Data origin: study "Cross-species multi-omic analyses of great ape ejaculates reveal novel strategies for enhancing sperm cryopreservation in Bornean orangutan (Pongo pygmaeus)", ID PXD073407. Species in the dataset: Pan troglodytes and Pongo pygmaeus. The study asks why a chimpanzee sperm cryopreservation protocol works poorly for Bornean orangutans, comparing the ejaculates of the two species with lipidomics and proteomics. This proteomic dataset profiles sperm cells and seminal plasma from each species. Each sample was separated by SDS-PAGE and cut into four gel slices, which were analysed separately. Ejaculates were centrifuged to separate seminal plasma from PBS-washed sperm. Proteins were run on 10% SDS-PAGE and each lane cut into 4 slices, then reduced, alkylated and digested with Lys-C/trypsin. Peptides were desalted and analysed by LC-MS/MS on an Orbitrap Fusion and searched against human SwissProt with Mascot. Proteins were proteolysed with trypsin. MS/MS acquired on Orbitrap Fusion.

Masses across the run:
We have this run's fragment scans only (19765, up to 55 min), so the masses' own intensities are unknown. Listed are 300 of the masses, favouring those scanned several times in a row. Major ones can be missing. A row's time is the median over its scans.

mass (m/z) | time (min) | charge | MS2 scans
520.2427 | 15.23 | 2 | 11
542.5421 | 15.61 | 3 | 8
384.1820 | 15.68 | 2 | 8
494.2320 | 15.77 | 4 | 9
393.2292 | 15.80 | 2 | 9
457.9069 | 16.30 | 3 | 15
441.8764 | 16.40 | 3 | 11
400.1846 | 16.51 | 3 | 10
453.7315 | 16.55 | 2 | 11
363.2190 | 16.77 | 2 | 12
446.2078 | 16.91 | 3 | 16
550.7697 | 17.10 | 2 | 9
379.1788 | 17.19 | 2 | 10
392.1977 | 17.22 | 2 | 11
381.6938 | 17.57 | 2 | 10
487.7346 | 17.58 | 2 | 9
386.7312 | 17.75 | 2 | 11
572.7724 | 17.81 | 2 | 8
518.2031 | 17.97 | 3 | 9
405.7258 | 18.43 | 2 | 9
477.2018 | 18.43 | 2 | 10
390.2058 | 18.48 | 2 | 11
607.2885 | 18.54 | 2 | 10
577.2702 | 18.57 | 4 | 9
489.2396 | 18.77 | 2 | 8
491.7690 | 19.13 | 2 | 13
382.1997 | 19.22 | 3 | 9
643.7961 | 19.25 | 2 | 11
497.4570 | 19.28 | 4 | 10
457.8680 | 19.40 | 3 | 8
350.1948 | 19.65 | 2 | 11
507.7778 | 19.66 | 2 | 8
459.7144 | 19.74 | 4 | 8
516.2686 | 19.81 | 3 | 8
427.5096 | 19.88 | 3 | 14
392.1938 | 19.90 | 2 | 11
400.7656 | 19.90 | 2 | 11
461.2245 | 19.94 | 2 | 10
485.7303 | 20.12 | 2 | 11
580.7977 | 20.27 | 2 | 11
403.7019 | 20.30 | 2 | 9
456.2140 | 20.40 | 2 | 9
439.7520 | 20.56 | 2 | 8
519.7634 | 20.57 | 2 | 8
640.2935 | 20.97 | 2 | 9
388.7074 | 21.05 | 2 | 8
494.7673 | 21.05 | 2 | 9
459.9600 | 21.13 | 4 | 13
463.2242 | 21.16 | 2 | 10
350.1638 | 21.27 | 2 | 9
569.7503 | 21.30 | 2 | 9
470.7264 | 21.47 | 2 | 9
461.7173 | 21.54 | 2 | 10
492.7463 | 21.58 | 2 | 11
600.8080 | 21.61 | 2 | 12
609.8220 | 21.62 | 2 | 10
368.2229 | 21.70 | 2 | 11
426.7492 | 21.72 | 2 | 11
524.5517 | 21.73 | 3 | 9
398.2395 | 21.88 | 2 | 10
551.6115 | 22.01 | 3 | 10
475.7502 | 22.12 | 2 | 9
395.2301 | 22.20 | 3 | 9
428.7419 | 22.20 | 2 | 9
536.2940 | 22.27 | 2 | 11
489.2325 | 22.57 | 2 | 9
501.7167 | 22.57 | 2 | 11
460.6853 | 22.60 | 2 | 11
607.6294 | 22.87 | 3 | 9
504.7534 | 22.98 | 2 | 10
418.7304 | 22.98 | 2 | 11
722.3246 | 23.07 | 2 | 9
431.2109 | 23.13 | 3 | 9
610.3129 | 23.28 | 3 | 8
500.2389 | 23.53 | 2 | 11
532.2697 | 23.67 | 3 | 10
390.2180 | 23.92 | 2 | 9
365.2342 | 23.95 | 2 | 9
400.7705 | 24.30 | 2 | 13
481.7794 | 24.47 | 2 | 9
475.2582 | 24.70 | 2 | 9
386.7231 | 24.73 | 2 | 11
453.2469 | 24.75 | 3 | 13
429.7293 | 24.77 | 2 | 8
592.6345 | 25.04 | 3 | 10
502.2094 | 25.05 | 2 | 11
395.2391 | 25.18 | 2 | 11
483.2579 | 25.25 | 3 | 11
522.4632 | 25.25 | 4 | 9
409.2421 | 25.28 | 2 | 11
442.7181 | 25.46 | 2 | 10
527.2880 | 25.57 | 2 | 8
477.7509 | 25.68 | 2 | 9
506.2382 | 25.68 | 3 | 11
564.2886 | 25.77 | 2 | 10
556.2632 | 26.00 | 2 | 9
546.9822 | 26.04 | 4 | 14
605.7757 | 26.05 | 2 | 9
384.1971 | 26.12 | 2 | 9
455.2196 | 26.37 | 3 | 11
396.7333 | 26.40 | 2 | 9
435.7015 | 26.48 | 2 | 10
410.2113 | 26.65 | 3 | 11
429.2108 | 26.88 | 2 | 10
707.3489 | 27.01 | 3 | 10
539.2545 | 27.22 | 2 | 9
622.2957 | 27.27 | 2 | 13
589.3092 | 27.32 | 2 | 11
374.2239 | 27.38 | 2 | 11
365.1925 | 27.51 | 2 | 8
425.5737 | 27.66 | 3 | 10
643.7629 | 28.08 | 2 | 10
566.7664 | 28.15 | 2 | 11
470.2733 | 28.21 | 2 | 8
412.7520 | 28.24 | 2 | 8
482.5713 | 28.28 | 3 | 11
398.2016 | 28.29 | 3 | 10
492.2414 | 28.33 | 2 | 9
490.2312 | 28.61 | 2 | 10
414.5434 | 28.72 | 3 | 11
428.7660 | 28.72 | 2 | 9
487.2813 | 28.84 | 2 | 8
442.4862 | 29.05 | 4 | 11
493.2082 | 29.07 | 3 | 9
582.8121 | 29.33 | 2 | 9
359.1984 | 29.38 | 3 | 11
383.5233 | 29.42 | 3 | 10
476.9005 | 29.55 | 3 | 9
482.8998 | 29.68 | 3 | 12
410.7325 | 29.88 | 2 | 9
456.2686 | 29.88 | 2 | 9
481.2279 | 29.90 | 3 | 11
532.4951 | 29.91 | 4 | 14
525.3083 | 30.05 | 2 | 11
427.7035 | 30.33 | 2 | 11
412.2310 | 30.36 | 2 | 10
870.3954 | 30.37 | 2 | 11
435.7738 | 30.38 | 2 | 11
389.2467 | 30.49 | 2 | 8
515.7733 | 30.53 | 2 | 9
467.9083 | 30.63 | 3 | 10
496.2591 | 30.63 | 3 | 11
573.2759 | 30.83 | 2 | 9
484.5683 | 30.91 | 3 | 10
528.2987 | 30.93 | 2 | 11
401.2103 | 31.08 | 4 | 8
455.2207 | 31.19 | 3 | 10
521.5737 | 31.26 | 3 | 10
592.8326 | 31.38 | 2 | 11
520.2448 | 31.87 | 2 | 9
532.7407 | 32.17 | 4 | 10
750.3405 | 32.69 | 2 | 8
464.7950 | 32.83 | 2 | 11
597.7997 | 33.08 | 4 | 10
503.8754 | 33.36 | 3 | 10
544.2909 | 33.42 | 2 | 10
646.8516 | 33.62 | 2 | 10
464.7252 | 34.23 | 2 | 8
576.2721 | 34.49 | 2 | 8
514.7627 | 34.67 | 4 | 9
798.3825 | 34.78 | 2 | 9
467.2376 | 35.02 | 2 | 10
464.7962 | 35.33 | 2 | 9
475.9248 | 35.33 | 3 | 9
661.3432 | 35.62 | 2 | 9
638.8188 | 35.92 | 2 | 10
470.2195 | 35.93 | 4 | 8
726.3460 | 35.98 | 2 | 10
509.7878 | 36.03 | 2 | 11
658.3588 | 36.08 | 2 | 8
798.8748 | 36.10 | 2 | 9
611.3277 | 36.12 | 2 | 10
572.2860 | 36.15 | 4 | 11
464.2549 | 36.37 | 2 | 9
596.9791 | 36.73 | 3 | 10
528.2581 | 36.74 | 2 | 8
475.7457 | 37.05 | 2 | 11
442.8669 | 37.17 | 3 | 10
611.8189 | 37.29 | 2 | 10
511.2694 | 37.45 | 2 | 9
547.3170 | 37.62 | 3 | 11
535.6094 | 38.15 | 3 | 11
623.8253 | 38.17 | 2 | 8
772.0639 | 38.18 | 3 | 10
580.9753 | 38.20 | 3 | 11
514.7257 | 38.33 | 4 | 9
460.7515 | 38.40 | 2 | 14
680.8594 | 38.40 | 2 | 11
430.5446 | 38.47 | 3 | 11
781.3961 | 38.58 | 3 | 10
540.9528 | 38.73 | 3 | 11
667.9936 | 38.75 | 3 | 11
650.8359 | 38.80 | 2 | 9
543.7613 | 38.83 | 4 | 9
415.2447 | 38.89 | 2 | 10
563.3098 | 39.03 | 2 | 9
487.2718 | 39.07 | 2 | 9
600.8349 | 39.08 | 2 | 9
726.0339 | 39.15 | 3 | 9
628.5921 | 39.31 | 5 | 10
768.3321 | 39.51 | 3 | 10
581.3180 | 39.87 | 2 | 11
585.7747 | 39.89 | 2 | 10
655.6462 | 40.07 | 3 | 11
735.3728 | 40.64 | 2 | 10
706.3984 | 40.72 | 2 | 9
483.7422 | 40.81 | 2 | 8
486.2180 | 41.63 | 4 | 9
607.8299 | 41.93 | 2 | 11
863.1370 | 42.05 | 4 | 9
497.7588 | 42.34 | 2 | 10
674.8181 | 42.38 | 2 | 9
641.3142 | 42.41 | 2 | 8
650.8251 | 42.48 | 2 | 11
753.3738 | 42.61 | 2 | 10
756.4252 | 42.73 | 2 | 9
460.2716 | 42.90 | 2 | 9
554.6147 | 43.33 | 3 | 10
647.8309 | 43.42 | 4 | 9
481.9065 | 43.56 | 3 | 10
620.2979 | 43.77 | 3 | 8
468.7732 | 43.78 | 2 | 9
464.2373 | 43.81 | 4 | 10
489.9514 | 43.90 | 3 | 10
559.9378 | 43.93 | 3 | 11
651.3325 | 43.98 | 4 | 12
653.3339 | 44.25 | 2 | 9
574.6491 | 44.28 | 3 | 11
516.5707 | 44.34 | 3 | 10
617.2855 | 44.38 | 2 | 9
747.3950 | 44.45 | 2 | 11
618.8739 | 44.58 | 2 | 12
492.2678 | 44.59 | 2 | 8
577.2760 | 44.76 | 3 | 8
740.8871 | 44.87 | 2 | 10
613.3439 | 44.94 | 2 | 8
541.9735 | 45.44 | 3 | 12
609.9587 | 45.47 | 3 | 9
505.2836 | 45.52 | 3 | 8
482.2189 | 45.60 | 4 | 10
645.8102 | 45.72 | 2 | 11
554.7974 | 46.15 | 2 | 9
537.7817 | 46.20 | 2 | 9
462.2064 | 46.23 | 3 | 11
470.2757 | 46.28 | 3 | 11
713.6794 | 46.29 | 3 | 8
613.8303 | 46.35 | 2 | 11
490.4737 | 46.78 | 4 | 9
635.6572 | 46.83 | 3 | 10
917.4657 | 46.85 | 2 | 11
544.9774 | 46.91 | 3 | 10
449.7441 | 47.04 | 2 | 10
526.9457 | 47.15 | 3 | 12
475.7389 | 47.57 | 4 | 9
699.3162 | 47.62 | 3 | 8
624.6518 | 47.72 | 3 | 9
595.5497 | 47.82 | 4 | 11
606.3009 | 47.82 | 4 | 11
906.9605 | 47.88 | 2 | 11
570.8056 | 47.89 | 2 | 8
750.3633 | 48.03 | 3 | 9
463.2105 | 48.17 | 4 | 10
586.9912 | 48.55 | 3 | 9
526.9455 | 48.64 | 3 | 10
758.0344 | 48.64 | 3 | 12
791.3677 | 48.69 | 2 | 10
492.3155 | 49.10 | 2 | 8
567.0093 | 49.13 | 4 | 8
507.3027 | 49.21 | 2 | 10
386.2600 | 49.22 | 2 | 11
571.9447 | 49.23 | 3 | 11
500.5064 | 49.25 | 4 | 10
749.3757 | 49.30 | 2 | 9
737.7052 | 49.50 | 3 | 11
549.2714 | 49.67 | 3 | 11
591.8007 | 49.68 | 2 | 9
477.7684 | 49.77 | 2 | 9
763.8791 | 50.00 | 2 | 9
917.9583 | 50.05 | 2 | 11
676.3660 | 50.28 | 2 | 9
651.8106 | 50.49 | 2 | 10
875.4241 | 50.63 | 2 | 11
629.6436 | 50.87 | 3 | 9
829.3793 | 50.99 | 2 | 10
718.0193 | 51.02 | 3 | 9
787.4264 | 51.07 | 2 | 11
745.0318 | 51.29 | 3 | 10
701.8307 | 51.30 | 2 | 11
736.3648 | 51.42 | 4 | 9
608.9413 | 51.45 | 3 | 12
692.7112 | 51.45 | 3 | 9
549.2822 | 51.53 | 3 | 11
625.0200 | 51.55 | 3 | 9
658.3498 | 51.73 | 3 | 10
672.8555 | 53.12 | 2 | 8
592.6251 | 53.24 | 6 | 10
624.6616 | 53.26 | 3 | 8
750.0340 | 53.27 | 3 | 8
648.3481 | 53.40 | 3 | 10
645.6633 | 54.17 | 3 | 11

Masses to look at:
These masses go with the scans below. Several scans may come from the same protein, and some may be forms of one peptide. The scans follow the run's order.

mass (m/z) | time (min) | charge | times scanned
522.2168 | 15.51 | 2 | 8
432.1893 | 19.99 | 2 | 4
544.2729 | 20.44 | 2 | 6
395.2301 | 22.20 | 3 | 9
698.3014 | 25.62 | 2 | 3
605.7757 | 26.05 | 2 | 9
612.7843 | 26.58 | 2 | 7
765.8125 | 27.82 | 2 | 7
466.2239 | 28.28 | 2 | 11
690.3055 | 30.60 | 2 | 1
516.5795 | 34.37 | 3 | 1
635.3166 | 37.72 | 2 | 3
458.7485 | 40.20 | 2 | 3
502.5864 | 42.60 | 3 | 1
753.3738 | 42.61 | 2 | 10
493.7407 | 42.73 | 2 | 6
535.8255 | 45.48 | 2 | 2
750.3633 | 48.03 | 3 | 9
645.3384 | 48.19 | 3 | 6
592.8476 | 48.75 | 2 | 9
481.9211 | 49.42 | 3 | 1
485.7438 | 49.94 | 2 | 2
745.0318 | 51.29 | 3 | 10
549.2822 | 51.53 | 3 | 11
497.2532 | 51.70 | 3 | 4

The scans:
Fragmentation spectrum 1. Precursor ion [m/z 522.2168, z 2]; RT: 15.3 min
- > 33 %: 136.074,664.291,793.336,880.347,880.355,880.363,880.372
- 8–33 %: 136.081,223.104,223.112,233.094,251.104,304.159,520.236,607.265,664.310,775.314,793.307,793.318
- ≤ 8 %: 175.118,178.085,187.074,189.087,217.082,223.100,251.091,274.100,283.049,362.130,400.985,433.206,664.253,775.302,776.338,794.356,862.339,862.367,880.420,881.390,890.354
Hits:
1. YSEGSSEER (99%)
Protein: Protein-glutamine gamma-glutamyltransferase 4 (TGM4, Q3I1X4, Pongo pygmaeus)
Matched peaks: 136.074 -> immonium Y, 175.118 -> y1, 189.087 -> int SE-CO, 217.082 -> int SE, 223.104 -> a2, 233.094 -> b2-H2O, 251.104 -> b2, 304.159 -> y2, 362.130 -> b3-H2O, 433.206 -> y3, 520.236 -> y4, 607.265 -> y5, 664.291 -> y6, 775.314 -> y7-H2O, 793.336 -> y7, 862.367 -> y8-H2O, 880.363 -> y8

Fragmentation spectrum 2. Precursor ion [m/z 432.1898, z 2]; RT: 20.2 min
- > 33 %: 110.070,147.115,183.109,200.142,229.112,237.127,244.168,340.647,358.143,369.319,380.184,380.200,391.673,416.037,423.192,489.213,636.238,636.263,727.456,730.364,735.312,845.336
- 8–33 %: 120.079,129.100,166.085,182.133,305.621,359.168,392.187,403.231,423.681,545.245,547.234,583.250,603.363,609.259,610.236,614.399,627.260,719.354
Hits:
1. QVM(ox)DHAF (99%)
Protein: Protein-glutamine gamma-glutamyltransferase 4 (TGM4, Q3I1X4, Pongo pygmaeus)
Matched peaks: 110.070 -> immonium H, 120.079 -> immonium F, 166.085 -> y1, 200.142 -> a2, 237.127 -> y2, 305.621 -> b5-NH3++, 340.647 -> b6-H2O++, 358.143 -> b3-NH3, 423.192 -> p-H2O++, 423.681 -> p-NH3++, 489.213 -> y4, 610.236 -> b5-NH3, 627.260 -> b5, 636.238 -> y5, 735.312 -> y6

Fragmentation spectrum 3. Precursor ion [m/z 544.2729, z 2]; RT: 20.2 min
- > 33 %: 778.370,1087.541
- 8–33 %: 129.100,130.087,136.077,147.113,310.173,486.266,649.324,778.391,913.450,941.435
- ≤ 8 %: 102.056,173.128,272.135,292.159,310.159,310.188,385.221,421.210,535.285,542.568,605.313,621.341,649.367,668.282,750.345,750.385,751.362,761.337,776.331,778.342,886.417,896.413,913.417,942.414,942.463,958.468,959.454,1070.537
Hits:
1. RDITYEYK (99%)
Protein: Protein-glutamine gamma-glutamyltransferase 4 (TGM4, Q3I1X4, Pongo pygmaeus)
Matched peaks: 102.056 -> immonium E, 129.100 -> y1-H2O, 130.087 -> y1-NH3, 136.077 -> immonium Y, 147.113 -> y1, 272.135 -> b2, 310.173 -> y2, 385.221 -> b3, 421.210 -> y3-H2O, 486.266 -> b4, 649.324 -> b5, 761.337 -> b6-NH3, 778.370 -> b6, 913.417 -> y7-H2O, 941.435 -> b7, 1087.541 -> p

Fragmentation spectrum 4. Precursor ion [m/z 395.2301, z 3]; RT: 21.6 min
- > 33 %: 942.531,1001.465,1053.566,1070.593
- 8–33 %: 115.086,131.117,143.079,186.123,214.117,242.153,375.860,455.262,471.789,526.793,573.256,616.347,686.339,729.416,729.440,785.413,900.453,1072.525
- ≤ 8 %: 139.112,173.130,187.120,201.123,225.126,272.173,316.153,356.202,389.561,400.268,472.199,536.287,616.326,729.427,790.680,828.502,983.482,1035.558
Hits:
1. IQNVLSEKPR (99%)
Protein: Paraoxonase (PON3, A0A2I3SMF6, Pan troglodytes)
Matched peaks: 173.130 -> int LS-CO, 201.123 -> int LS, 225.126 -> b2-NH3, 242.153 -> b2, 272.173 -> y2, 389.561 -> p-NH3+++, 400.268 -> y3, 455.262 -> b4, 526.793 -> y9-H2O++, 616.347 -> y5, 729.427 -> y6, 828.502 -> y7, 942.531 -> y8, 1053.566 -> y9-NH3, 1070.593 -> y9

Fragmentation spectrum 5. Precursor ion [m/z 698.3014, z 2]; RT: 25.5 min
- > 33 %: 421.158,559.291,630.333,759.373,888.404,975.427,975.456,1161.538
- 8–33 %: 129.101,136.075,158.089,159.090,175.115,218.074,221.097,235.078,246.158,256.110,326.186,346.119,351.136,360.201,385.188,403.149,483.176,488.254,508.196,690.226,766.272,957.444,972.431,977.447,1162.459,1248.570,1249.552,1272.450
Hits:
1. M(ox)SWSEEAAQNAR (99%)
Protein: Cysteine-rich secretory protein 1 (CRISP1, A0A075IM87, Pongo pygmaeus)
Matched peaks: 159.090 -> immonium W, 235.078 -> b2, 246.158 -> y2, 360.201 -> y3, 385.188 -> int AAQN, 403.149 -> b3-H2O, 421.158 -> b3, 488.254 -> y4, 508.196 -> b4, 559.291 -> y5, 630.333 -> y6, 759.373 -> y7, 766.272 -> b6, 888.404 -> y8, 957.444 -> y9-H2O, 975.456 -> y9, 1161.538 -> y10, 1248.570 -> y11

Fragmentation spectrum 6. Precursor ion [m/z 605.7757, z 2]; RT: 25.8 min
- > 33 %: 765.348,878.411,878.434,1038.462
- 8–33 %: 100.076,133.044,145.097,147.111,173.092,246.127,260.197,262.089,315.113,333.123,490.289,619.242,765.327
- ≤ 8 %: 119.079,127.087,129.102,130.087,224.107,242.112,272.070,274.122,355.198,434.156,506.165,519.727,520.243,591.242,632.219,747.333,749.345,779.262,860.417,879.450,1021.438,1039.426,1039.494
Hits:
1. ATC(cam)LC(cam)DTEIK (99%)
Protein: Cysteine-rich secretory protein 1 (CRISP1, A0A075IM87, Pongo pygmaeus)
Matched peaks: 129.102 -> y1-H2O, 130.087 -> y1-NH3, 133.044 -> immonium C(cam), 145.097 -> a2, 147.111 -> y1, 173.092 -> b2, 246.127 -> int C(cam)L-CO, 260.197 -> y2, 274.122 -> int C(cam)L, 315.113 -> b3-H2O, 333.123 -> b3, 434.156 -> int C(cam)LC(cam), 490.289 -> y4, 519.727 -> y8++, 747.333 -> y6-H2O, 765.348 -> y6, 860.417 -> y7-H2O, 878.434 -> y7, 1021.438 -> y8-NH3, 1038.462 -> y8

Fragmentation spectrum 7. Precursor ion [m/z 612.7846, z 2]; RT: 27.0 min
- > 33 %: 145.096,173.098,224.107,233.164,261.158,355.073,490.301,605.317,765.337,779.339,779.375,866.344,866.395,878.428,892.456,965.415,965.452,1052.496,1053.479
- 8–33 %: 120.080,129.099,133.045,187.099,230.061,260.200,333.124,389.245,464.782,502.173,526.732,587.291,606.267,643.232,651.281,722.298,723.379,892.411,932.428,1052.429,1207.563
Relative to scan 6, this peptide measures about 14.02 Da heavier. Recurring here: scan 6's b3, y2 and y4. Moved by the same mass, divided by the ion's charge: that scan's y6 to 779.375, y7 to 892.456, y8 to 1052.496, y8++ to 526.732.
Hits:
1. ATC(cam)LC(pam)DTEIK (90%)
Protein: Cysteine-rich secretory protein 1 (CRISP1, A0A075IM87, Pongo pygmaeus)
Matched peaks: 133.045 -> immonium C(cam), 145.096 -> a2, 260.200 -> y2, 333.124 -> b3, 389.245 -> y3, 490.301 -> y4, 526.732 -> y8++, 605.317 -> y5, 779.375 -> y6, 892.456 -> y7, 1052.496 -> y8

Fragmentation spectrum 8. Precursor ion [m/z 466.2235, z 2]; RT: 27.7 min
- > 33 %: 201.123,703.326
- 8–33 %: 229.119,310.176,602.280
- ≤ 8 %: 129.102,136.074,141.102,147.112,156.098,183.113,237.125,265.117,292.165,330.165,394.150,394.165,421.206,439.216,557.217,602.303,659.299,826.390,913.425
Compared with scan 3, the neutral mass is about 156.10 Da lighter. Shared peaks include scan 3's y1 and y2. Shifted by that mass: scan 3's b3 to 229.119 (b2 here), b4 to 330.165 (b3 here).
Hits:
1. DITYEYK (99%)
Protein: Protein-glutamine gamma-glutamyltransferase 4 (TGM4, Q3I1X4, Pongo pygmaeus)
Matched peaks: 129.102 -> y1-H2O, 136.074 -> immonium Y, 147.112 -> y1, 201.123 -> a2, 229.119 -> b2, 237.125 -> int TY-CO, 265.117 -> int TY, 292.165 -> y2-H2O, 310.176 -> y2, 330.165 -> b3, 421.206 -> y3-H2O, 439.216 -> y3, 602.280 -> y4, 703.326 -> y5

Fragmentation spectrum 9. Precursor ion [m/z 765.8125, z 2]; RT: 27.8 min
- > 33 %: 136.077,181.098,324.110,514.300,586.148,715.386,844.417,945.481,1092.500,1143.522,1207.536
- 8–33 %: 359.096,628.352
Hits:
1. YC(cam)DM(ox)TESNPLER (99%)
Protein: Cysteine-rich secretory protein 1 (CRISP1, A0A075IM87, Pongo pygmaeus)
Matched peaks: 136.077 -> immonium Y, 324.110 -> b2, 514.300 -> y4, 628.352 -> y5, 715.386 -> y6, 844.417 -> y7, 945.481 -> y8, 1092.500 -> y9, 1207.536 -> y10

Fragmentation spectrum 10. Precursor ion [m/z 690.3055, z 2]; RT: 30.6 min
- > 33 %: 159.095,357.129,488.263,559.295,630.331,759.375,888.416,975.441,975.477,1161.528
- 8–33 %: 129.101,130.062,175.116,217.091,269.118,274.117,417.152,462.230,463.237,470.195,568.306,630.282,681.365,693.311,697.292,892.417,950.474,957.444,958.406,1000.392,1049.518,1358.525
Against scan 5, the neutral mass is about 15.99 Da lighter. Recurring here: scan 5's y4, y5, y6, y7, y8, y9 and y10.
Hits:
1. MSWSEEAAQNAR (99%)
Protein: Cysteine-rich secretory protein 1 (CRISP1, A0A075IM87, Pongo pygmaeus)
Matched peaks: 175.116 -> y1, 274.117 -> int SW, 488.263 -> y4, 559.295 -> y5, 630.331 -> y6, 759.375 -> y7, 888.416 -> y8, 957.444 -> y9-H2O, 975.441 -> y9, 1161.528 -> y10

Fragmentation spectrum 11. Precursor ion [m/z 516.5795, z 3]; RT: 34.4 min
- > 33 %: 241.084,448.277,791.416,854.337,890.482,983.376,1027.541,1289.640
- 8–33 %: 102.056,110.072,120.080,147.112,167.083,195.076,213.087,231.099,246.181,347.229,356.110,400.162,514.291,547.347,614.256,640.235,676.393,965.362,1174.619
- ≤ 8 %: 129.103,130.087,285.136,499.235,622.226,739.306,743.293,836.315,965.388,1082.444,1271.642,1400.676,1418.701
Hits:
1. EERQLGEVTEQTE (25%)
2. YTGINQFM(ox)TETVK (5%)
Protein: NBR1 isoform 4 (CK820_G0038926, A0A2J8KF94, Pan troglodytes), if the peptide is right
Matched peaks, assuming the first: 102.056 -> a1, 231.099 -> a2, 241.084 -> b2-H2O, 1271.642 -> y11-H2O, 1289.640 -> y11, 1400.676 -> b12, 1418.701 -> y12

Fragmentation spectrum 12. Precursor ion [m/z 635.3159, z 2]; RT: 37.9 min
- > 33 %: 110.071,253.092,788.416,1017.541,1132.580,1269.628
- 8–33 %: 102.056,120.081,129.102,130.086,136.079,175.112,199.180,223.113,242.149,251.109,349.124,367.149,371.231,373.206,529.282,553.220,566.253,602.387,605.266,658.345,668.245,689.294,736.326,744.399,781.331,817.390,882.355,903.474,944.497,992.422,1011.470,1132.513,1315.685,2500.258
Hits:
1. HDNWDLTQLK (99%)
Protein: Paraoxonase (PON3, A0A2I3SMF6, Pan troglodytes)
Matched peaks: 110.071 -> immonium H, 129.102 -> y1-H2O, 130.086 -> y1-NH3, 253.092 -> b2, 349.124 -> b3-H2O, 371.231 -> y3-NH3, 553.220 -> b4, 602.387 -> y5, 668.245 -> b5, 781.331 -> b6, 992.422 -> b8-H2O, 1017.541 -> y8, 1132.580 -> y9, 1269.628 -> p

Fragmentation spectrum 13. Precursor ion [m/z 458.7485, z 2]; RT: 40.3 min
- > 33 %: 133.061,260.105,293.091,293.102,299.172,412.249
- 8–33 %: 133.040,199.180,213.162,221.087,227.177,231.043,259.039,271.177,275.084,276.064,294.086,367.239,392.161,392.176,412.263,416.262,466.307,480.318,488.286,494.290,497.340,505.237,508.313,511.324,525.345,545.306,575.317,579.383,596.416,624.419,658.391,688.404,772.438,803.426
Hits:
1. IGQLLVC(cam)N (98%)
Protein: Protein-glutamine gamma-glutamyltransferase 4 (TGM4, Q3I1X4, Pongo pygmaeus)
Matched peaks: 133.061 -> y1, 199.180 -> int LL-CO, 213.162 -> int LV, 227.177 -> int LL, 260.105 -> int VC(cam), 271.177 -> a3, 276.064 -> y2-NH3, 293.091 -> y2, 299.172 -> b3, 392.161 -> y3, 412.249 -> b4, 505.237 -> y4, 508.313 -> b5-NH3, 525.345 -> b5, 596.416 -> a6, 624.419 -> b6

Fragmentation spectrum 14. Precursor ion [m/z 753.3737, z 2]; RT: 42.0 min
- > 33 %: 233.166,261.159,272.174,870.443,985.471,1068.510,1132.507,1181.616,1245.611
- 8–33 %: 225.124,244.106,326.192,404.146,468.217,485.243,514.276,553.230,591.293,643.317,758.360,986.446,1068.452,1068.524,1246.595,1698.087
Hits:
1. IFLM(ox)DLNEQNPR (99%)
Protein: Paraoxonase (PON3, A0A2I3SMF6, Pan troglodytes)
Matched peaks: 233.166 -> a2, 261.159 -> b2, 272.174 -> y2, 514.276 -> y4, 643.317 -> y5, 870.443 -> y7, 985.471 -> y8, 1068.510 -> y9-CH4SO, 1132.507 -> y9, 1245.611 -> y10

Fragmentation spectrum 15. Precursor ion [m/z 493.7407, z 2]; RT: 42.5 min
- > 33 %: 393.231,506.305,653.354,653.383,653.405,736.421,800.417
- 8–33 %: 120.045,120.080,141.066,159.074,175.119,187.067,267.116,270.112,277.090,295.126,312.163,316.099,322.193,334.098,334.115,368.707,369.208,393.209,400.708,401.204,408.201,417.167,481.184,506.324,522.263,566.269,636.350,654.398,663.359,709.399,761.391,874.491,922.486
Hits:
1. GEM(ox)FLAFR (99%)
Protein: Paraoxonase (PON3, A0A2I3SMF6, Pan troglodytes)
Matched peaks: 120.080 -> immonium F, 159.074 -> a2, 175.119 -> y1, 270.112 -> b3-CH4SO, 277.090 -> int EM(ox), 316.099 -> b3-H2O, 322.193 -> y2, 334.115 -> b3, 393.231 -> y3, 400.708 -> y6++, 408.201 -> int M(ox)FL, 481.184 -> b4, 506.305 -> y4, 636.350 -> y5-NH3, 653.383 -> y5, 736.421 -> y6-CH4SO, 800.417 -> y6

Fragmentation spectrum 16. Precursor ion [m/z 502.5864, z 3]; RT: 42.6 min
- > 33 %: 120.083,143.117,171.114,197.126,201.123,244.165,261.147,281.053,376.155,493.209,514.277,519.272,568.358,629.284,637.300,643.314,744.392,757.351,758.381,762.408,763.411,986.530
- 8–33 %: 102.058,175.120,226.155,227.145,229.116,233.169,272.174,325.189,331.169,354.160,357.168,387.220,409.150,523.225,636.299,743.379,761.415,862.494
Same neutral mass as scan 14, at another charge. Shared peaks include scan 14's y2, y4 and y5.
Hits:
1. IFLM(ox)DLNEQNPR (98%)
Protein: Paraoxonase (PON3, A0A2I3SMF6, Pan troglodytes)
Matched peaks: 120.083 -> immonium F, 175.120 -> y1, 233.169 -> a2, 272.174 -> y2, 376.155 -> int LM(ox)D, 514.277 -> y4, 523.225 -> int FLM(ox)D, 636.299 -> b5, 643.314 -> y5, 757.351 -> y6

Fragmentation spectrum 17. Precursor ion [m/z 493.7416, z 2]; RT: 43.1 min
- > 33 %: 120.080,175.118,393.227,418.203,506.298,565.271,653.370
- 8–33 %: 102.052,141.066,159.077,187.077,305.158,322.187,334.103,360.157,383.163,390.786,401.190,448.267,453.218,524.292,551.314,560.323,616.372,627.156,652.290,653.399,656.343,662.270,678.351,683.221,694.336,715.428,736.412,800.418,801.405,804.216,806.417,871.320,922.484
The same precursor as scan 15. Recurring here: that scan's y1, y2, y3, y4, y5 and y6.
Hits:
1. GEM(ox)FLAFR (99%)
Protein: Paraoxonase (PON3, A0A2I3SMF6, Pan troglodytes)
Matched peaks: 120.080 -> immonium F, 159.077 -> a2, 175.118 -> y1, 305.158 -> y2-NH3, 322.187 -> y2, 334.103 -> b3, 393.227 -> y3, 506.298 -> y4, 653.370 -> y5, 736.412 -> y6-CH4SO, 800.418 -> y6

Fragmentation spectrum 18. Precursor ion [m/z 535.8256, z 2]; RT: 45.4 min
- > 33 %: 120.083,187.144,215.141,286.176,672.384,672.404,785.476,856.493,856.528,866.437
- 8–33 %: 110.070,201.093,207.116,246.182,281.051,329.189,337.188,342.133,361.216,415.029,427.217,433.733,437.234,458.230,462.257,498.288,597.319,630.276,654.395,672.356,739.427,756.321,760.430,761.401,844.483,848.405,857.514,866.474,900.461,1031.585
Hits:
1. TLAIPLTDVK (99%)
Protein: Protein-glutamine gamma-glutamyltransferase 4 (TGM4, Q3I1X4, Pongo pygmaeus)
Matched peaks: 187.144 -> a2, 215.141 -> b2, 246.182 -> y2, 286.176 -> b3, 427.217 -> int PLTD, 462.257 -> y4, 654.395 -> y6-H2O, 672.384 -> y6, 785.476 -> y7, 856.528 -> y8

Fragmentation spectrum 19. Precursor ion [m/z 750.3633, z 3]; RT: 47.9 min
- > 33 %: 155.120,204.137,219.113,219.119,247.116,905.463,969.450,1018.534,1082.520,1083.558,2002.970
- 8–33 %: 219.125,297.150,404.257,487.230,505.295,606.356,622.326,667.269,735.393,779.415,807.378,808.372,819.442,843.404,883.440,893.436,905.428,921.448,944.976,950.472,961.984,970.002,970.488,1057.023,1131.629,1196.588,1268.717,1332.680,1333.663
Hits:
1. M(ox)VNGQEELHIISM(ox)ETTSIGK (99%)
Protein: Protein-glutamine gamma-glutamyltransferase 4 (TGM4, Q3I1X4, Pongo pygmaeus)
Matched peaks: 204.137 -> y2, 219.119 -> a2, 404.257 -> y4, 505.295 -> y5, 606.356 -> y6, 735.393 -> y7, 905.463 -> y9-CH4SO, 944.976 -> y17++, 969.450 -> y9, 1082.520 -> y10, 1131.629 -> y11-CH4SO, 1332.680 -> y12, 2002.970 -> y18

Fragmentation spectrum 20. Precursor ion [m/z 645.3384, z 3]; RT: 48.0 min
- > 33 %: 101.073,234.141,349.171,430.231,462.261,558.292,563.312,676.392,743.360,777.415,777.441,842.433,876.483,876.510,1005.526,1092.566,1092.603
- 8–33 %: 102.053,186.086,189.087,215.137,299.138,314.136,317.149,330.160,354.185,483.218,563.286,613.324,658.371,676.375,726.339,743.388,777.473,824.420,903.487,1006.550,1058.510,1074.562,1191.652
Hits:
1. TSQIQGQVSEVTLTLDSK (99%)
Protein: Protein-glutamine gamma-glutamyltransferase 4 (TGM4, Q3I1X4, Pongo pygmaeus)
Matched peaks: 101.073 -> immonium Q, 189.087 -> b2, 234.141 -> y2, 299.138 -> b3-H2O, 317.149 -> b3, 349.171 -> y3, 430.231 -> b4, 462.261 -> y4, 558.292 -> b5, 563.312 -> y5, 658.371 -> y6-H2O, 676.392 -> y6, 726.339 -> b7-NH3, 743.360 -> b7, 777.441 -> y7, 824.420 -> b8-H2O, 842.433 -> b8, 876.510 -> y8, 1058.510 -> b10, 1074.562 -> y10-H2O, 1092.566 -> y10, 1191.652 -> y11

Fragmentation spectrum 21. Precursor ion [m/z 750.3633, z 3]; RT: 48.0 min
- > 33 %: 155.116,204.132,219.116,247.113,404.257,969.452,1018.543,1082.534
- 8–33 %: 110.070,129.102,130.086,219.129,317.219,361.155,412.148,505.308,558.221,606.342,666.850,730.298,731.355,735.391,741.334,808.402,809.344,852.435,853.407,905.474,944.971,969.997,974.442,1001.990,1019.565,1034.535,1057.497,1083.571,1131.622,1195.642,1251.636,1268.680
Same precursor as scan 19 and at about the same time. The peaks in common include that scan's y2, y4, y5, y6, y7, y9, y10 and y17++.
Hits:
1. M(ox)VNGQEELHIISM(ox)ETTSIGK (99%)
Protein: Protein-glutamine gamma-glutamyltransferase 4 (TGM4, Q3I1X4, Pongo pygmaeus)
Matched peaks: 110.070 -> immonium H, 129.102 -> y1-H2O, 130.086 -> y1-NH3, 204.132 -> y2, 219.116 -> a2, 247.113 -> b2, 317.219 -> y3, 361.155 -> b3, 404.257 -> y4, 505.308 -> y5, 606.342 -> y6, 666.850 -> y12++, 735.391 -> y7, 852.435 -> y15++, 853.407 -> b8-CH4SO, 944.971 -> y17++, 969.452 -> y9, 969.997 -> y18-CH4SO++, 1001.990 -> y18++, 1018.543 -> y10-CH4SO, 1082.534 -> y10, 1131.622 -> y11-CH4SO, 1195.642 -> y11

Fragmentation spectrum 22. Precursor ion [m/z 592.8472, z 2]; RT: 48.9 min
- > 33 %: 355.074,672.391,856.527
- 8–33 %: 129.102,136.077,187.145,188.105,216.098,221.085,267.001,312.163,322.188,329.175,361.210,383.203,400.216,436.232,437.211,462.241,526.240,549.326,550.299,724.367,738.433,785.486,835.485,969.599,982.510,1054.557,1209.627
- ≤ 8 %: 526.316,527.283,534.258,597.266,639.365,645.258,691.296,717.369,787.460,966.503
Relative to scan 18, the neutral mass is about 114.04 Da heavier. The peaks in common include scan 18's y6, y7 and y8. Moved by the same mass: that scan's b3 to 400.216 (b4 here).
Hits:
1. NTLAIPLTDVK (99%)
Protein: Protein-glutamine gamma-glutamyltransferase 4 (TGM4, Q3I1X4, Pongo pygmaeus)
Matched peaks: 129.102 -> y1-H2O, 188.105 -> a2, 216.098 -> b2, 361.210 -> y3, 400.216 -> b4, 672.391 -> y6, 785.486 -> y7, 856.527 -> y8, 969.599 -> y9

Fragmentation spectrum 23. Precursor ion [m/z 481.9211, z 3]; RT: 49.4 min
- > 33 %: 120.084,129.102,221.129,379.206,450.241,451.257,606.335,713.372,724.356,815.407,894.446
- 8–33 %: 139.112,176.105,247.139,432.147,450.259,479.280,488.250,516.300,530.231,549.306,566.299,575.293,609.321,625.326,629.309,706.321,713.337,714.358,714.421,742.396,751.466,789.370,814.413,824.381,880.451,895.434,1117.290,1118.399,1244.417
Hits: unidentified

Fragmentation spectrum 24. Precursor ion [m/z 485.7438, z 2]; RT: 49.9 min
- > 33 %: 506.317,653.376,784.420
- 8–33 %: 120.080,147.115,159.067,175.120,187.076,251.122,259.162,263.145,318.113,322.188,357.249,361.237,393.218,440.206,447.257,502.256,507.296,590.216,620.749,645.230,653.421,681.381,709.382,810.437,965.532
Compared with scan 15, this peptide measures about 15.99 Da lighter. Shared peaks include scan 15's y1, y2, y4 and y5. Shifted by that mass: scan 15's b3 to 318.113, y6 to 784.420.
Hits:
1. GEMFLAFR (99%)
Protein: Paraoxonase (PON3, A0A2I3SMF6, Pan troglodytes)
Matched peaks: 120.080 -> immonium F, 175.120 -> y1, 318.113 -> b3, 322.188 -> y2, 393.218 -> y3, 506.317 -> y4, 653.376 -> y5, 784.420 -> y6

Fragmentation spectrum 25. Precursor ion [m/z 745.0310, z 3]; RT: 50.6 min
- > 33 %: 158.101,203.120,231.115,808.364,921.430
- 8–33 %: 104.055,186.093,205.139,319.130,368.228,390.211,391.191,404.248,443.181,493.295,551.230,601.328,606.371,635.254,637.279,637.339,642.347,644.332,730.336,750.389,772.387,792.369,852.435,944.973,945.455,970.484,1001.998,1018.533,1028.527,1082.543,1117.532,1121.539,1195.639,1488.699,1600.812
Relative to scan 19, the neutral mass is about 16.00 Da lighter. Shared peaks include that scan's y4, y10 and y17++.
Hits:
1. MVNGQEELHIISM(ox)ETTSIGK (90%)
Protein: Protein-glutamine gamma-glutamyltransferase 4 (TGM4, Q3I1X4, Pongo pygmaeus)
Matched peaks: 104.055 -> immonium M, 203.120 -> a2, 231.115 -> b2, 404.248 -> y4, 852.435 -> y15++, 944.973 -> y17++, 1001.998 -> y18++, 1082.543 -> y10, 1195.639 -> y11

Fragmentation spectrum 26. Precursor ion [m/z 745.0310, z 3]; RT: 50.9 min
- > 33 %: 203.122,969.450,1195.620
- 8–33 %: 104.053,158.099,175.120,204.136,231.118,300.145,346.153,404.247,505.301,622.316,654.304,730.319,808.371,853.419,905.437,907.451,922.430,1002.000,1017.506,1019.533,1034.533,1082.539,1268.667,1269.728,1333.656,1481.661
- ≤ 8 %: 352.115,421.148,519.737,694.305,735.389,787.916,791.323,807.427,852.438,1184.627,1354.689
The same precursor as scan 25 and at about the same time. Recurring here: scan 25's b2, y4, y10, y11, y15++ and y18++.
Hits:
1. MVNGQEELHIISM(ox)ETTSIGK (99%)
Protein: Protein-glutamine gamma-glutamyltransferase 4 (TGM4, Q3I1X4, Pongo pygmaeus)
Matched peaks: 104.053 -> immonium M, 203.122 -> a2, 204.136 -> y2, 231.118 -> b2, 404.247 -> y4, 505.301 -> y5, 519.737 -> b9++, 735.389 -> y7, 787.916 -> y14++, 852.438 -> y15++, 907.451 -> y16-H2O++, 969.450 -> y9, 1002.000 -> y18++, 1082.539 -> y10, 1195.620 -> y11, 1333.656 -> b12-H2O, 1481.661 -> b13-NH3

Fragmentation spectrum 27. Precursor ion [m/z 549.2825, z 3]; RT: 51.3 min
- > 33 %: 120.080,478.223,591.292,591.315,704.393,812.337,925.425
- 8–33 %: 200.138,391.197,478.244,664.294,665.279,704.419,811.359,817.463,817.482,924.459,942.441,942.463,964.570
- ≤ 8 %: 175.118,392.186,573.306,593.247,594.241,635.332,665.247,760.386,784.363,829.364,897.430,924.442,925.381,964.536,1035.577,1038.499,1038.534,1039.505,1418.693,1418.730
Hits:
1. QVMDHAFLLLSSER (99%)
Protein: Protein-glutamine gamma-glutamyltransferase 4 (TGM4, Q3I1X4, Pongo pygmaeus)
Matched peaks: 120.080 -> immonium F, 175.118 -> y1, 200.138 -> a2, 391.197 -> y3, 478.223 -> y4, 573.306 -> y5-H2O, 591.315 -> y5, 593.247 -> b5-H2O, 594.241 -> b5-NH3, 635.332 -> y11-H2O++, 664.294 -> b6-H2O, 665.279 -> b6-NH3, 704.393 -> y6, 811.359 -> b7-H2O, 812.337 -> b7-NH3, 817.482 -> y7, 829.364 -> b7, 924.442 -> b8-H2O, 925.425 -> b8-NH3, 942.441 -> b8, 964.536 -> y8, 1035.577 -> y9, 1038.499 -> b9-NH3, 1418.693 -> y12

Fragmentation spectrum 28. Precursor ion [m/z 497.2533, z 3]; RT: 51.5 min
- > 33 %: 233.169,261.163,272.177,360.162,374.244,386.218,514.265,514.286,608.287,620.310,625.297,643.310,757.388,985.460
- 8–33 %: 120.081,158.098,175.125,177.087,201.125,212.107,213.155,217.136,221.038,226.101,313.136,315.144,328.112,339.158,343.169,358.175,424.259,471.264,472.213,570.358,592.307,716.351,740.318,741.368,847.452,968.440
Relative to scan 14, this peptide measures about 15.99 Da lighter. Shared peaks include that scan's b2, y4, y5 and y8.
Hits:
1. IFLMDLNEQNPR (99%)
Protein: Paraoxonase (PON3, A0A2I3SMF6, Pan troglodytes)
Matched peaks: 120.081 -> immonium F, 233.169 -> a2, 261.163 -> b2, 374.244 -> b3, 386.218 -> y3, 514.265 -> y4, 620.310 -> b5, 625.297 -> y5-H2O, 643.310 -> y5, 740.318 -> y6-NH3, 847.452 -> b7, 968.440 -> y8-NH3, 985.460 -> y8

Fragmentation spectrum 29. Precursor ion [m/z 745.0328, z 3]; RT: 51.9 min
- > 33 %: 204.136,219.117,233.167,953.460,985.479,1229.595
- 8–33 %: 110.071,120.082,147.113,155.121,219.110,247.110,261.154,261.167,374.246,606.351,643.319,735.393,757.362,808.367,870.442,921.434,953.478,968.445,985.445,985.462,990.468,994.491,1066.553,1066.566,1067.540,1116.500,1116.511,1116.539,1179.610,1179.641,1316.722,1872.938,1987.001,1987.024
Compared with scan 19, the neutral mass is about 15.99 Da lighter. The peaks in common include that scan's y2, y6 and y7. Shifted by that mass: scan 19's y9 to 953.460, y18 to 1987.001.
Hits:
1. M(ox)VNGQEELHIISMETTSIGK (90%)
Protein: Protein-glutamine gamma-glutamyltransferase 4 (TGM4, Q3I1X4, Pongo pygmaeus)
Matched peaks: 110.071 -> immonium H, 147.113 -> y1, 204.136 -> y2, 219.117 -> a2, 247.110 -> b2, 606.351 -> y6, 735.393 -> y7, 953.460 -> y9, 985.479 -> y18-NH3++, 990.468 -> b9-CH4SO, 1066.553 -> y10, 1179.641 -> y11, 1316.722 -> y12, 1872.938 -> y17, 1987.001 -> y18
Apparently also in the isolation window: IFLMDLNEQNPR (2+), giving 374.246 -> b3, 643.319 -> y5, 757.362 -> y6, 1116.511 -> y9

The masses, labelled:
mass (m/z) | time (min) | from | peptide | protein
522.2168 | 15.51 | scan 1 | YSEGSSEER | TGM4
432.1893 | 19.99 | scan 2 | QVM(ox)DHAF | TGM4
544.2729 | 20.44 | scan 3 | RDITYEYK | TGM4
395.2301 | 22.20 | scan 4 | IQNVLSEKPR | PON3
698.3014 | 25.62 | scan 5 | M(ox)SWSEEAAQNAR | CRISP1
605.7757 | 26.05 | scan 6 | ATC(cam)LC(cam)DTEIK | CRISP1
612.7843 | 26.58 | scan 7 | ATC(cam)LC(pam)DTEIK | CRISP1
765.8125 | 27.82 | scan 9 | YC(cam)DM(ox)TESNPLER | CRISP1
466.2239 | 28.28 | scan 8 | DITYEYK | TGM4
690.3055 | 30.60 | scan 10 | MSWSEEAAQNAR | CRISP1
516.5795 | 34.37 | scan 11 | EERQLGEVTEQTE (only a guess) | NBR1 isoform 4 (A0A2J8KF94), if the peptide is right
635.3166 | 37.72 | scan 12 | HDNWDLTQLK | PON3
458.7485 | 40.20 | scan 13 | IGQLLVC(cam)N | TGM4
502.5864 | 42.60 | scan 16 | IFLM(ox)DLNEQNPR | PON3
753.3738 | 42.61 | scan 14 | IFLM(ox)DLNEQNPR | PON3
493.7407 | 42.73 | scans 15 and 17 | GEM(ox)FLAFR | PON3
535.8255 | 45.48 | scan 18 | TLAIPLTDVK | TGM4
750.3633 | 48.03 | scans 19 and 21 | M(ox)VNGQEELHIISM(ox)ETTSIGK | TGM4
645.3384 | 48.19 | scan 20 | TSQIQGQVSEVTLTLDSK | TGM4
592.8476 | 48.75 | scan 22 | NTLAIPLTDVK | TGM4
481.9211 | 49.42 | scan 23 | not assigned | -
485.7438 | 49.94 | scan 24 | GEMFLAFR | PON3
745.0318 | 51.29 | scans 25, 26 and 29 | MVNGQEELHIISM(ox)ETTSIGK | TGM4
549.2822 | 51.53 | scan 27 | QVMDHAFLLLSSER | TGM4
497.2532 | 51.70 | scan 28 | IFLMDLNEQNPR | PON3

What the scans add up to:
- Scans 1, 2, 3, 8, 13, 18, 19, 20, 21, 22, 25, 26, 27 and 29: 10 peptides of Protein-glutamine gamma-glutamyltransferase 4 (TGM4, Q3I1X4, Pongo pygmaeus). These scans cover residues 400-419, 432-462, 529-546, 599-606 and 611-621 of its 684 residues.
- Scans 4, 12, 14, 15, 16, 17, 24 and 28: 4 peptides of Paraoxonase (PON3, A0A2I3SMF6, Pan troglodytes). These scans cover residues 18-25, 85-96, 250-259 and 306-315 of its 354 residues.
- Scans 5, 6, 7, 9 and 10: 3 peptides of Cysteine-rich secretory protein 1 (CRISP1, A0A075IM87, Pongo pygmaeus). These scans cover residues 65-76, 81-92 and 240-249 of its 249 residues.